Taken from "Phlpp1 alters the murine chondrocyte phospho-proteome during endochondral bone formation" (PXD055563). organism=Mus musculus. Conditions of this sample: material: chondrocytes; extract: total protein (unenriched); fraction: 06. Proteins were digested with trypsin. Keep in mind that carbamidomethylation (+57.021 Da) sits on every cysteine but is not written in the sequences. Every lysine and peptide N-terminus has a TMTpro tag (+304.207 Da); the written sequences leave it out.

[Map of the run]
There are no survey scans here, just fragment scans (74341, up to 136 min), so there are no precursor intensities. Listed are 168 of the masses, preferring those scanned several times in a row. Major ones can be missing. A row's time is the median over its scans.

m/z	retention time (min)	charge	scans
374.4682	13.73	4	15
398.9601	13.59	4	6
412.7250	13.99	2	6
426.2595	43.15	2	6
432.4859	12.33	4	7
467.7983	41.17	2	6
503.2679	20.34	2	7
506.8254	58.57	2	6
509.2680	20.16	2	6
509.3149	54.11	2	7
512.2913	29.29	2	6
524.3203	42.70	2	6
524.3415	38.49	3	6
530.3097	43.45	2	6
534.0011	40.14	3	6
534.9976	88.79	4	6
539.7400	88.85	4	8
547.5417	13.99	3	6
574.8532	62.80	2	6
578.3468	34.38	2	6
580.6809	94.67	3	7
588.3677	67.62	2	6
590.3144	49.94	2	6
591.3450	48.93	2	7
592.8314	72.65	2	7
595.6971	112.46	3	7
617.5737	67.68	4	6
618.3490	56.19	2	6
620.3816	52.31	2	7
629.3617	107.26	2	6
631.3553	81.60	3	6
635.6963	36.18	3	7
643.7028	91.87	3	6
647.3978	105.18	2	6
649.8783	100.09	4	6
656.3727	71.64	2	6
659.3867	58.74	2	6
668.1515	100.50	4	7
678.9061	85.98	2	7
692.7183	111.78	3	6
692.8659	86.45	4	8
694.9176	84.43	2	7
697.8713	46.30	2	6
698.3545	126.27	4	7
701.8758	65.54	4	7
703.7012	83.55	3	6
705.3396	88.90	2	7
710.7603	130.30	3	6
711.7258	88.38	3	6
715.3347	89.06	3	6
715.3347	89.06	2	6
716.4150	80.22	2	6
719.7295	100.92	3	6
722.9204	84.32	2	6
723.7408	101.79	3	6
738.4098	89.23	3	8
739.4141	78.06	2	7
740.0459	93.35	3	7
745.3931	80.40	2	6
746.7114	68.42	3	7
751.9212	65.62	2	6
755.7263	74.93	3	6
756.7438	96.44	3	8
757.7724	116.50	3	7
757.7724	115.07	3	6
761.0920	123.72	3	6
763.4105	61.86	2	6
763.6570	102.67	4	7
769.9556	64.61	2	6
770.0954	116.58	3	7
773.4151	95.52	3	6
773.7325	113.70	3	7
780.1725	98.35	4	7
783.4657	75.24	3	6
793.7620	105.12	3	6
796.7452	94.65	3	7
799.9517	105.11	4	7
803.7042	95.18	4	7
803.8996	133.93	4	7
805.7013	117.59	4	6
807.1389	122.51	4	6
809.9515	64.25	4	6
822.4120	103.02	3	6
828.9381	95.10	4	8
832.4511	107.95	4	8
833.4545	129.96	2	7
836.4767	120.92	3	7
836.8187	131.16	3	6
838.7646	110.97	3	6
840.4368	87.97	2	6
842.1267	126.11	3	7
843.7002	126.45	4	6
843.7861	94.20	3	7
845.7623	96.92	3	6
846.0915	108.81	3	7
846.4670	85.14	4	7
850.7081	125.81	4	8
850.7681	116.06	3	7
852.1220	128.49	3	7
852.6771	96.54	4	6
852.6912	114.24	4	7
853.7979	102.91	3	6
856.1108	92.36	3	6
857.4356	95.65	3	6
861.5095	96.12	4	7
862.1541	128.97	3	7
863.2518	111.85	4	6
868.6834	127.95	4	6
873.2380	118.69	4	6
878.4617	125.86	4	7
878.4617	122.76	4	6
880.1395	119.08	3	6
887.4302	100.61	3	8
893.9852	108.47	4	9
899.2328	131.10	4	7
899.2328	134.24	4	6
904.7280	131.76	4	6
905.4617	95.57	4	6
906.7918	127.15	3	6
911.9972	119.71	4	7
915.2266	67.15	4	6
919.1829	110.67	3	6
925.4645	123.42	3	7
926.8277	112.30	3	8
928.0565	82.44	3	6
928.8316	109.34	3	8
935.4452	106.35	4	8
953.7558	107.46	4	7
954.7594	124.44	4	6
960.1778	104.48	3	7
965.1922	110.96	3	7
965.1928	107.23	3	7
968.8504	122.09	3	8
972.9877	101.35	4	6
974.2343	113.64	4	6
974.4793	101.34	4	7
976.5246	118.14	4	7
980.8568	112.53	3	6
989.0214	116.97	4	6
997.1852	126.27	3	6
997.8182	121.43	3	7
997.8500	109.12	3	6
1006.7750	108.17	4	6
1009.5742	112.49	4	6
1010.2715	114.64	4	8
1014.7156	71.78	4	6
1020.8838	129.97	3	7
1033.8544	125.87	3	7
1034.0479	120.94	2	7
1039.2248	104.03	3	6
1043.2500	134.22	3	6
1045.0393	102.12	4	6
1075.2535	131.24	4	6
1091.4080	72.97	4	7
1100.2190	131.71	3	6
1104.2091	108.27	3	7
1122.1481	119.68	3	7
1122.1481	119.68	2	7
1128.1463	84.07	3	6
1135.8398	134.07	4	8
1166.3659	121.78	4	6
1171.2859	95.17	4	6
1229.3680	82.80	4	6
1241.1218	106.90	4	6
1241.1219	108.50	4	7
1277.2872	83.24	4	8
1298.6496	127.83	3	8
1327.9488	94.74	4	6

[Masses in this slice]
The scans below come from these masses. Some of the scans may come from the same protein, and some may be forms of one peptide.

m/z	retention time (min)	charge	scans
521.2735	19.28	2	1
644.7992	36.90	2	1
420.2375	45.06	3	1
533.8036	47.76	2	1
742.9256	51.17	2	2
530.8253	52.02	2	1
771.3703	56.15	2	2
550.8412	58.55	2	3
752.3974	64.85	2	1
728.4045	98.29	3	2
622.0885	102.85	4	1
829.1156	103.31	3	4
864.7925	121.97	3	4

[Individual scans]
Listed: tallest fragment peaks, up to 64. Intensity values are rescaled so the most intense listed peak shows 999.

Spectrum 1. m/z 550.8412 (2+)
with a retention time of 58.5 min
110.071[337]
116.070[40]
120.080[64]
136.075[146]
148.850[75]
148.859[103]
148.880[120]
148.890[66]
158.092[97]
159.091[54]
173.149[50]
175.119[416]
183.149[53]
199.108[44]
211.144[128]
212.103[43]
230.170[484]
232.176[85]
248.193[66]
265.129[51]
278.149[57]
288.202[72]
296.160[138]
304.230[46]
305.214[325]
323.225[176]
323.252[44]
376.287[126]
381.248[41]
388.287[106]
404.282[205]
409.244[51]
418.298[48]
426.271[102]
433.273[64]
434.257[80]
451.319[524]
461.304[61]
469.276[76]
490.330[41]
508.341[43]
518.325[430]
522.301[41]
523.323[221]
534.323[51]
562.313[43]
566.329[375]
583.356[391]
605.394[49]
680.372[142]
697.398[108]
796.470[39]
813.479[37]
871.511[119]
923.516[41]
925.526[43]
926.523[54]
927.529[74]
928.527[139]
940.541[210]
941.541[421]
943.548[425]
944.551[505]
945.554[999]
Best match: VNPPTLR
Confidence in the match: probable
Peak assignments: 158.092 -> y1-NH3 | 175.119 -> y1 | 278.149 -> int(PPT-H2O) | 288.202 -> y2 | 296.160 -> int(PPT) | 305.214 -> intact tag | 376.287 -> a1 | 404.282 -> b1 | 409.244 -> int(PPTL) | 469.276 -> y4-NH3 | 490.330 -> a2 | 518.325 -> b2 | 566.329 -> y5-NH3 | 583.356 -> y5 | 680.372 -> y6-NH3 | 697.398 -> y6 | 813.479 -> b5

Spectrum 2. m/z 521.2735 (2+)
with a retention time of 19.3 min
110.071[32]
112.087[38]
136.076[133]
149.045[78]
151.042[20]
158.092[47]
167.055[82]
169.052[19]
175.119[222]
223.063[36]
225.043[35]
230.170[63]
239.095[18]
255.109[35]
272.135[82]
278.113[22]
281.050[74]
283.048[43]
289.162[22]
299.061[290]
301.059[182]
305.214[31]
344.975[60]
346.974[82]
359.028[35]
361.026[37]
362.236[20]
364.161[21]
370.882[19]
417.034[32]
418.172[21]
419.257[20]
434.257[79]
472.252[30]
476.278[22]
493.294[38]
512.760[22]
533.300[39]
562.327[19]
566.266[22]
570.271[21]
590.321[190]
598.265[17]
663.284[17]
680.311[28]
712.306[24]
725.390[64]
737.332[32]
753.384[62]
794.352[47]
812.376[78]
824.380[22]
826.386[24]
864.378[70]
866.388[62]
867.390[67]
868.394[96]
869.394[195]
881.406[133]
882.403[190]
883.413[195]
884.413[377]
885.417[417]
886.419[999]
Best match: GGGGGYNR
Confidence in the match: confident
Peak assignments: 112.087 -> immonium R-NH3 | 136.076 -> immonium Y | 158.092 -> y1-NH3 | 175.119 -> y1 | 272.135 -> y2-NH3 | 289.162 -> y2 | 305.214 -> intact tag | 362.236 -> b1 | 419.257 -> b2 | 476.278 -> b3 | 512.760 -> prec-NH3++ | 533.300 -> b4 | 562.327 -> a5 | 566.266 -> y5 | 590.321 -> b5 | 663.284 -> y7-NH3 | 680.311 -> y7 | 725.390 -> a6 | 753.384 -> b6

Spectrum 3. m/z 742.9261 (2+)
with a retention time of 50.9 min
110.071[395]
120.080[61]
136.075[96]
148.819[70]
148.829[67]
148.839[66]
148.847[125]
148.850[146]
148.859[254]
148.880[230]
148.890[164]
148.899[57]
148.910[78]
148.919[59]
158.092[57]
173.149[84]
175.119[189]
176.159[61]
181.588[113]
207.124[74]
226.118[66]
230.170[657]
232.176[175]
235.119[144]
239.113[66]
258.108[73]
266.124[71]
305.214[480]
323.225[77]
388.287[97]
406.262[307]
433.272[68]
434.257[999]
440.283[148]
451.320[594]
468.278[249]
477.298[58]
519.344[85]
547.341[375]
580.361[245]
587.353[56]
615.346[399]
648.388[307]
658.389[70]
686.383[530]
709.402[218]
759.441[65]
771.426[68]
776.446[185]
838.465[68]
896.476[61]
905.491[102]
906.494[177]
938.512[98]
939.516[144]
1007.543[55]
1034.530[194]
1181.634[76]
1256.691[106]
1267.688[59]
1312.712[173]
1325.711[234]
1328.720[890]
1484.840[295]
Best match: ELTQEEK
Confidence in the match: confident
Peak assignments: 305.214 -> intact tag | 406.262 -> a1 | 434.257 -> b1 | 451.320 -> y1 | 519.344 -> a2 | 547.341 -> b2 | 580.361 -> y2 | 648.388 -> b3 | 709.402 -> y3 | 776.446 -> b4 | 905.491 -> b5 | 938.512 -> y5 | 1034.530 -> b6 | 1484.840 -> prec

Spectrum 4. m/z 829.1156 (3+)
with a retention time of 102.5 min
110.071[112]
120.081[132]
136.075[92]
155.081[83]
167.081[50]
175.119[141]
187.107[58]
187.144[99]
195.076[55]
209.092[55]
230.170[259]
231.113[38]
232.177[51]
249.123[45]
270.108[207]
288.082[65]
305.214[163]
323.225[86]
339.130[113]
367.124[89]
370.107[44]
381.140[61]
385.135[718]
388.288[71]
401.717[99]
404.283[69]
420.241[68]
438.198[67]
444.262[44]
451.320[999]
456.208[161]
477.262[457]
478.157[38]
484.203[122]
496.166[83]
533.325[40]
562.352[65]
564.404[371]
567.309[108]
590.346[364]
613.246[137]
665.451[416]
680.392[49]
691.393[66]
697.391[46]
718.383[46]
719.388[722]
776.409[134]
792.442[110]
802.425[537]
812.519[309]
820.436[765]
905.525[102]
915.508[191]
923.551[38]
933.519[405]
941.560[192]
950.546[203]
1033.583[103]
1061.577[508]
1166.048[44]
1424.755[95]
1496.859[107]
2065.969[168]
Best match: GDLETLQPGDDVEFTIK
Confidence in the match: confident
Peak assignments: 120.081 -> immonium F | 155.081 -> int(PG) | 231.113 -> int(FT-H2O) | 249.123 -> int(FT) | 270.108 -> int(PGD) | 288.082 -> int(GDD) | 305.214 -> intact tag | 385.135 -> int(PGDD) | 451.320 -> y1 | 477.262 -> b2 | 484.203 -> int(PGDDV) | 562.352 -> a3 | 564.404 -> y2 | 590.346 -> b3 | 613.246 -> int(PGDDVE) | 665.451 -> y3 | 691.393 -> a4 | 719.388 -> b4 | 792.442 -> a5 | 802.425 -> b5-H2O | 812.519 -> y4 | 820.436 -> b5 | 905.525 -> a6 | 915.508 -> b6-H2O | 923.551 -> y5-H2O | 933.519 -> b6 | 941.560 -> y5 | 1033.583 -> a7 | 1061.577 -> b7 | 1424.755 -> y10

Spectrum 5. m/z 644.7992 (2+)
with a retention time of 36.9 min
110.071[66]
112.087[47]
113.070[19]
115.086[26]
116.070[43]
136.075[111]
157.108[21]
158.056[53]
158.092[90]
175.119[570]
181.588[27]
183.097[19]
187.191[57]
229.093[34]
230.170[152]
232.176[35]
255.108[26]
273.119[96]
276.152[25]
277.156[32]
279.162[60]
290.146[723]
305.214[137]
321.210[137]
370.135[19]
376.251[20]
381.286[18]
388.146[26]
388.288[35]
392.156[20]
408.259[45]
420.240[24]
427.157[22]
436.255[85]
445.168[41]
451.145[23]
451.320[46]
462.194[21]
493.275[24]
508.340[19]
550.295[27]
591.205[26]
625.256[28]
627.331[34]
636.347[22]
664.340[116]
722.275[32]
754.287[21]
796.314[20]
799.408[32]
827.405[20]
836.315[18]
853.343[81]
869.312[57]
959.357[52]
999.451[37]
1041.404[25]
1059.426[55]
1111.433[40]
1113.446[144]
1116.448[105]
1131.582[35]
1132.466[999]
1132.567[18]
Best match: MGGNYGDDR
Confidence in the match: confident
Peak assignments: 112.087 -> immonium R-NH3 | 136.075 -> immonium Y | 157.108 -> y1-H2O | 158.092 -> y1-NH3 | 175.119 -> y1 | 229.093 -> int(GGN) | 273.119 -> y2-NH3 | 290.146 -> y2 | 305.214 -> intact tag | 388.146 -> y3-NH3 | 392.156 -> int(GGNY) | 408.259 -> a1 | 436.255 -> b1 | 445.168 -> y4-NH3 | 451.145 -> int(YGDD) | 462.194 -> y4 | 493.275 -> b2 | 550.295 -> b3 | 625.256 -> y5 | 636.347 -> a4 | 664.340 -> b4 | 722.275 -> y6-NH3 | 796.314 -> y7 | 799.408 -> a5 | 827.405 -> b5 | 836.315 -> y8-NH3 | 853.343 -> y8 | 999.451 -> b7

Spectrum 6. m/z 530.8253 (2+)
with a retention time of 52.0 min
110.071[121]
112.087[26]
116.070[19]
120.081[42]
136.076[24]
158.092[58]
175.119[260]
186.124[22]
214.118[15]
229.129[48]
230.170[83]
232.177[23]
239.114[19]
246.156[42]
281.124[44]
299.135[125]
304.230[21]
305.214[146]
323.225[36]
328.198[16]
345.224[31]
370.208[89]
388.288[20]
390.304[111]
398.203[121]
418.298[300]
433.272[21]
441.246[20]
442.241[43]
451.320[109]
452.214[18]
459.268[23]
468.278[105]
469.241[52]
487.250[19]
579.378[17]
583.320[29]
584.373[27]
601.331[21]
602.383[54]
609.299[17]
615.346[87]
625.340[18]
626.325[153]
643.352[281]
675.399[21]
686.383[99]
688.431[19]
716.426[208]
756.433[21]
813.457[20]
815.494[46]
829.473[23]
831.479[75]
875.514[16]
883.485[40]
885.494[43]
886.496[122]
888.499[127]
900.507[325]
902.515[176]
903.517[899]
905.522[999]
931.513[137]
Best match: LPSNVAR
Confidence in the match: confident
Peak assignments: 112.087 -> immonium R-NH3 | 158.092 -> y1-NH3 | 175.119 -> y1 | 229.129 -> y2-NH3 | 246.156 -> y2 | 281.124 -> int(PSN-H2O) | 299.135 -> int(PSN) | 305.214 -> intact tag | 328.198 -> y3-NH3 | 345.224 -> y3 | 390.304 -> a1 | 398.203 -> int(PSNV) | 418.298 -> b1 | 442.241 -> y4-NH3 | 459.268 -> y4 | 469.241 -> int(PSNVA) | 584.373 -> b3-H2O | 602.383 -> b3 | 625.340 -> y6-H2O | 626.325 -> y6-NH3 | 643.352 -> y6 | 688.431 -> a4 | 716.426 -> b4 | 815.494 -> b5

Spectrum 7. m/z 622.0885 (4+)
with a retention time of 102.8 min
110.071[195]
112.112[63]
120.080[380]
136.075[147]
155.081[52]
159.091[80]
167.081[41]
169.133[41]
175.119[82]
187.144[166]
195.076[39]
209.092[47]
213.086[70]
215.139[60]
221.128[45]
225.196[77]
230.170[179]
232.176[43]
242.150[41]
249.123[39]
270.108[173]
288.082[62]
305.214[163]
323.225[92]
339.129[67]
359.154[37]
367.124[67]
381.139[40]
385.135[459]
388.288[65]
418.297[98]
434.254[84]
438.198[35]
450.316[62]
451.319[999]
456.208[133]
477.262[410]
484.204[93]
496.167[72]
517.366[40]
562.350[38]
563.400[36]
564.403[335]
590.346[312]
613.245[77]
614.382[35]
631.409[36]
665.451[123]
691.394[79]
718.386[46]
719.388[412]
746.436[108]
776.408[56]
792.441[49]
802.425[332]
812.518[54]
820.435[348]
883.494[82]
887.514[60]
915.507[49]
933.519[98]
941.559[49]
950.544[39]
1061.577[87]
Same neutral mass as scan 4, in a different charge state and at about the same time. Recurring here: scan 4's b5, b6, b7, y1, y2, y3, y4 and y5.
Best match: GDLETLQPGDDVEFTIK
Confidence in the match: confident
Peak assignments: 120.080 -> immonium F | 155.081 -> int(PG) | 187.144 -> int(TL-CO) | 215.139 -> int(TL) | 221.128 -> int(FT-CO) | 242.150 -> int(LQ) | 249.123 -> int(FT) | 270.108 -> int(PGD) | 288.082 -> int(GDD) | 305.214 -> intact tag | 385.135 -> int(PGDD) | 451.319 -> y1 | 477.262 -> b2 | 484.204 -> int(PGDDV) | 562.350 -> a3 | 564.403 -> y2 | 590.346 -> b3 | 613.245 -> int(PGDDVE) | 665.451 -> y3 | 691.394 -> a4 | 719.388 -> b4 | 792.441 -> a5 | 802.425 -> b5-H2O | 812.518 -> y4 | 820.435 -> b5 | 915.507 -> b6-H2O | 933.519 -> b6 | 941.559 -> y5 | 1061.577 -> b7

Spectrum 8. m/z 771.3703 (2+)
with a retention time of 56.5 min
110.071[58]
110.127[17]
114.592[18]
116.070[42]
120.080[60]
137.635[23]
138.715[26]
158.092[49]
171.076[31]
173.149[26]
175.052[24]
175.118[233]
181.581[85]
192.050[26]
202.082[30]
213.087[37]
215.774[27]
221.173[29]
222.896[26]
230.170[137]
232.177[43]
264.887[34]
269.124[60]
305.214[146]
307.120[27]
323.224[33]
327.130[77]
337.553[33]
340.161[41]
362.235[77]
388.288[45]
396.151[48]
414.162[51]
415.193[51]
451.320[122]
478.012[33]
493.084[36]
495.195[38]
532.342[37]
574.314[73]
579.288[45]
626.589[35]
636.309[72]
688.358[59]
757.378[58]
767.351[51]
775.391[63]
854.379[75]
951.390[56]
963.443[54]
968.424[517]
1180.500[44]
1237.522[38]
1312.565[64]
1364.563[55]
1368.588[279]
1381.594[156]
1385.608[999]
Best match: GPDNSMGFGAER
Confidence in the match: confident
Peak assignments: 120.080 -> immonium F | 158.092 -> y1-NH3 | 175.118 -> y1 | 305.214 -> intact tag | 327.130 -> int(PDN) | 362.235 -> b1 | 414.162 -> int(PDNS) | 415.193 -> y4-NH3 | 574.314 -> b3 | 579.288 -> y5 | 636.309 -> y6 | 688.358 -> b4 | 757.378 -> b5-H2O | 767.351 -> y7 | 775.391 -> b5 | 854.379 -> y8 | 951.390 -> y9-NH3 | 963.443 -> b7 | 968.424 -> y9 | 1180.500 -> y11

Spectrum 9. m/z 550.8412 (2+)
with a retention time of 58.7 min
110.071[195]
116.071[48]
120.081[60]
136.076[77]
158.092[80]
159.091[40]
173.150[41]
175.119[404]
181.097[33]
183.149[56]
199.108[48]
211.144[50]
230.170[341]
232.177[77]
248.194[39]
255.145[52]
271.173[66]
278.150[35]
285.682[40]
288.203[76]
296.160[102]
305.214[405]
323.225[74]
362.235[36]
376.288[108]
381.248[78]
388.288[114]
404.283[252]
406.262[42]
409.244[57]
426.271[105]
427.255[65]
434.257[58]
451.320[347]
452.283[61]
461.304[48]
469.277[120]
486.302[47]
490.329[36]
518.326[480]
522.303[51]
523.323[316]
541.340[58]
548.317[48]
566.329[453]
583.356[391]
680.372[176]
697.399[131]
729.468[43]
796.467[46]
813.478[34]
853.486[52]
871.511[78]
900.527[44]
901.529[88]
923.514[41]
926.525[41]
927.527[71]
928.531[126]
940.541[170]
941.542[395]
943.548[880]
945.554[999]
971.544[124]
Same precursor as scan 1 and at about the same time. The peaks in common include that scan's b1, b2, b5, y1, y2, y5 and y6.
Best match: VNPPTLR
Confidence in the match: confident
Peak assignments: 158.092 -> y1-NH3 | 175.119 -> y1 | 271.173 -> y2-NH3 | 278.150 -> int(PPT-H2O) | 288.203 -> y2 | 296.160 -> int(PPT) | 305.214 -> intact tag | 376.288 -> a1 | 404.283 -> b1 | 409.244 -> int(PPTL) | 469.277 -> y4-NH3 | 486.302 -> y4 | 490.329 -> a2 | 518.326 -> b2 | 566.329 -> y5-NH3 | 583.356 -> y5 | 680.372 -> y6-NH3 | 697.399 -> y6 | 813.478 -> b5

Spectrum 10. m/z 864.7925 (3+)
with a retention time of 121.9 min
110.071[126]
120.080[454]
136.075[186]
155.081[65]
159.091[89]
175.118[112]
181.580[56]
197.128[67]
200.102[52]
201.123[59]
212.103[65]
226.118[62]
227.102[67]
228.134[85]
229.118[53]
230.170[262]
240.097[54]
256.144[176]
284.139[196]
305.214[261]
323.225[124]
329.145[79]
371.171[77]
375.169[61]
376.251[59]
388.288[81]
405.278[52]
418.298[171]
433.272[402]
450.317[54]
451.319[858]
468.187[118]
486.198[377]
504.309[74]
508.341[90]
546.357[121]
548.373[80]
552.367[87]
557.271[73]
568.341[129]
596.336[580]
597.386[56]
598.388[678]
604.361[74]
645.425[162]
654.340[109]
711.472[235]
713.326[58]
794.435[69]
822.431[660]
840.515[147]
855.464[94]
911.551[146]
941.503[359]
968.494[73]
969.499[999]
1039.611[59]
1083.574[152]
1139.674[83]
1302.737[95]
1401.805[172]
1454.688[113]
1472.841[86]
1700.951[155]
Best match: QYPEFPWSDVQAEIFK
Confidence in the match: confident
Peak assignments: 120.080 -> immonium F | 136.075 -> immonium Y | 159.091 -> immonium W | 200.102 -> int(QA) | 227.102 -> int(PE) | 228.134 -> int(VQ) | 256.144 -> int(PW-CO) | 284.139 -> int(PW) | 305.214 -> intact tag | 329.145 -> int(QAE) | 371.171 -> int(PWS) | 405.278 -> a1 | 433.272 -> b1 | 451.319 -> y1 | 486.198 -> int(PWSD) | 568.341 -> a2 | 596.336 -> b2 | 598.388 -> y2 | 711.472 -> y3 | 713.326 -> int(PWSDVQ) | 794.435 -> a4 | 822.431 -> b4 | 840.515 -> y4 | 911.551 -> y5 | 941.503 -> a5 | 969.499 -> b5 | 1039.611 -> y6 | 1454.688 -> b9

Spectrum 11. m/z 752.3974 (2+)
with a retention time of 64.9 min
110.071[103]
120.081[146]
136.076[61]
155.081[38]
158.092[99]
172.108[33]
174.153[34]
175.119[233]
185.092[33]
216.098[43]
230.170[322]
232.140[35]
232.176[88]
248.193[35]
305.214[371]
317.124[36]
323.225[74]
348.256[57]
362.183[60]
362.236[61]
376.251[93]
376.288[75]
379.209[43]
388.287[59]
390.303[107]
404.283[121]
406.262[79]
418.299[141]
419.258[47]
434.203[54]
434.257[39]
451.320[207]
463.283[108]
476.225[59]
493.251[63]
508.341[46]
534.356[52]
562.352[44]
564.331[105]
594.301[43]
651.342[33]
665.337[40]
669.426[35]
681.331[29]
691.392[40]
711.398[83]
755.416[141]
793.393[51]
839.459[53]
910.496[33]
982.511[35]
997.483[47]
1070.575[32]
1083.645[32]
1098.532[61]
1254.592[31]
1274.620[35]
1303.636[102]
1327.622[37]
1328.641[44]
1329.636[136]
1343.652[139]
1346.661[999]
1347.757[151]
Best match: TTGFQATNFGR
Confidence in the match: confident
Peak assignments: 120.081 -> immonium F | 158.092 -> y1-NH3 | 175.119 -> y1 | 232.140 -> y2 | 305.214 -> intact tag | 362.183 -> y3-NH3 | 379.209 -> y3 | 406.262 -> b1 | 434.203 -> int(TGFQ) | 476.225 -> y4-NH3 | 493.251 -> y4 | 564.331 -> b3 | 594.301 -> y5 | 665.337 -> y6 | 711.398 -> b4 | 793.393 -> y7 | 839.459 -> b5 | 910.496 -> b6 | 997.483 -> y9 | 1098.532 -> y10
Apparently also in the isolation window: ASVESGFAK [z=2] - 451.320 -> y1 | 463.283 -> b2 | 562.352 -> b3 | 669.426 -> y3 | 691.392 -> b4 | 982.511 -> b7

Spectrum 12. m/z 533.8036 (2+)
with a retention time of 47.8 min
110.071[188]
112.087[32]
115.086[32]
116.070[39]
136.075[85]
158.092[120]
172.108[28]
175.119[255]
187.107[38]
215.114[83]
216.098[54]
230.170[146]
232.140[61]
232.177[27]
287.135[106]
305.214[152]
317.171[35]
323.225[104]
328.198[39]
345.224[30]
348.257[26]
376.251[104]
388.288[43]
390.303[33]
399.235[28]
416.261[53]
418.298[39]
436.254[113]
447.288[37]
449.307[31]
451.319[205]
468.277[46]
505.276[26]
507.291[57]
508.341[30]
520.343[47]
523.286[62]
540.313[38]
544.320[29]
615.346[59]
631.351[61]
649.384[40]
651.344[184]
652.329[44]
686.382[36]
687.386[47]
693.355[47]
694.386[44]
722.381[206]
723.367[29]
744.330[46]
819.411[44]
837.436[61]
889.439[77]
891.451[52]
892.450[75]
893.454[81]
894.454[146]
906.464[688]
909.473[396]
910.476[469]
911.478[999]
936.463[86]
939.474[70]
Best match: MSQALGR
Confidence in the match: confident
Peak assignments: 112.087 -> immonium R-NH3 | 158.092 -> y1-NH3 | 175.119 -> y1 | 215.114 -> y2-NH3 | 232.140 -> y2 | 305.214 -> intact tag | 328.198 -> y3-NH3 | 345.224 -> y3 | 399.235 -> y4-NH3 | 416.261 -> y4 | 436.254 -> b1 | 505.276 -> b2-H2O | 523.286 -> b2 | 544.320 -> y5 | 631.351 -> y6 | 651.344 -> b3 | 694.386 -> a4 | 722.381 -> b4

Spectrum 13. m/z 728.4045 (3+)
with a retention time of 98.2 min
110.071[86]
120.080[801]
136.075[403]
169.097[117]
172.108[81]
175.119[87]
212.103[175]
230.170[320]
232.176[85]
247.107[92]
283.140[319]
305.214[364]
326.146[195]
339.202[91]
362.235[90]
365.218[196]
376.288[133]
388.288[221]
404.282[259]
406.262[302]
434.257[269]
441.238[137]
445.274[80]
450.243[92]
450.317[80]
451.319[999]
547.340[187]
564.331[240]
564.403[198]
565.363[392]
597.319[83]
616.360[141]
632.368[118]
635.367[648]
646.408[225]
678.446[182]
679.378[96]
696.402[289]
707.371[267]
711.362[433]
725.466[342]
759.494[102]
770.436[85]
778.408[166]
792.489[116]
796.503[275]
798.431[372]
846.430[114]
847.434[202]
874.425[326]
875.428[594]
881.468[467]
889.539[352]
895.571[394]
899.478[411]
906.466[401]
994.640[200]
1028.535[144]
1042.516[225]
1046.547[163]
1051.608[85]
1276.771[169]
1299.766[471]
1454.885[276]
Best match: TGTAYTFFTPNNIK
Confidence in the match: confident
Peak assignments: 120.080 -> immonium F | 136.075 -> immonium Y | 305.214 -> intact tag | 326.146 -> int(PNN) | 406.262 -> b1 | 445.274 -> y5++ | 451.319 -> y1 | 564.331 -> b3 | 564.403 -> y2 | 635.367 -> b4 | 678.446 -> y3 | 770.436 -> a5 | 792.489 -> y4 | 798.431 -> b5 | 881.468 -> b6-H2O | 889.539 -> y5 | 899.478 -> b6 | 1028.535 -> b7-H2O | 1046.547 -> b7
Apparently also in the isolation window: YEGGYPALTEVMNK [z=3] - 565.363 -> y2 | 597.319 -> b2 | 696.402 -> y3 | 711.362 -> b4 | 874.425 -> b5 | 1042.516 -> b7

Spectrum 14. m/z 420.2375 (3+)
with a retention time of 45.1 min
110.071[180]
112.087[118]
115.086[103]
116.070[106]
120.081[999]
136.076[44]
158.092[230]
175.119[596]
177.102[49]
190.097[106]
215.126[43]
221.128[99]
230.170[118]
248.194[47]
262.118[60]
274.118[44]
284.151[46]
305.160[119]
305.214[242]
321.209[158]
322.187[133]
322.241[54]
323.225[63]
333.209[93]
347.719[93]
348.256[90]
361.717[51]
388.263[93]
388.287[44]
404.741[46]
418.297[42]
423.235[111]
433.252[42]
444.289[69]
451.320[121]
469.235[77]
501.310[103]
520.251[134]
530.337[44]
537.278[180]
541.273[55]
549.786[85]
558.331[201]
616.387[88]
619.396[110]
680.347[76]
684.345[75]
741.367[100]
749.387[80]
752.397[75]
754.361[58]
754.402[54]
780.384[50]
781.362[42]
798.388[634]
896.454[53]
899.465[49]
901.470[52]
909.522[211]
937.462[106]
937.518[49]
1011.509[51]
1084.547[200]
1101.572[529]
Best match: RGGFNTFR
Confidence in the match: confident
Peak assignments: 112.087 -> immonium R-NH3 | 120.081 -> immonium F | 158.092 -> y1-NH3 | 175.119 -> y1 | 262.118 -> int(FN) | 305.160 -> y2-NH3 | 305.214 -> intact tag | 322.187 -> y2 | 361.717 -> b4++ | 423.235 -> y3 | 501.310 -> b2-NH3 | 520.251 -> y4-NH3 | 537.278 -> y4 | 558.331 -> b3-NH3 | 684.345 -> y5 | 741.367 -> y6 | 780.384 -> y7-H2O | 781.362 -> y7-NH3 | 798.388 -> y7 | 909.522 -> a6 | 937.518 -> b6

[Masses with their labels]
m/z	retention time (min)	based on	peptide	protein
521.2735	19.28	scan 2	GGGGGYNR	Fus
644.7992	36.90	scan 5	MGGNYGDDR	Fus
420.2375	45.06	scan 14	RGGFNTFR	Ddx5
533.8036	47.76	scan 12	MSQALGR	Abcd3
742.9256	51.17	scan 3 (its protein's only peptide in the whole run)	ELTQEEK	Ankmy2 (or a close relative) (rests on one peptide)
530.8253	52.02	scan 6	LPSNVAR	Inf2
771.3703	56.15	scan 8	GPDNSMGFGAER	Csde1
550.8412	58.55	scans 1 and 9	VNPPTLR	Inf2
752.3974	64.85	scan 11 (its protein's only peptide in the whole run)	TTGFQATNFGR	Dhps (rests on one peptide)
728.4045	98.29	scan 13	TGTAYTFFTPNNIK	Ddx5
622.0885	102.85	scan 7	GDLETLQPGDDVEFTIK	Csde1
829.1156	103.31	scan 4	GDLETLQPGDDVEFTIK	Csde1
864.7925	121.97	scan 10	QYPEFPWSDVQAEIFK	Ttll12

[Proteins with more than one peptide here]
- Scans 1, 6 and 9: 2 peptides of Inverted formin-2 (Inf2, Q0GNC1). These scans cover residues 592-598 and 607-613 of its 1273 residues.
- Scans 2 and 5: 2 peptides of RNA-binding protein FUS (Fus, P56959). These scans cover residues 220-227 and 457-465 of its 518 residues.
- Scans 4, 7 and 8: 2 peptides of Cold shock domain-containing protein E1 (Csde1, Q91W50). These scans cover residues 218-234 and 778-789 of its 798 residues.
- Scans 13 and 14: 2 peptides of Probable ATP-dependent RNA helicase DDX5 (Ddx5, Q61656). These scans cover residues 438-451 and 502-509 of its 614 residues.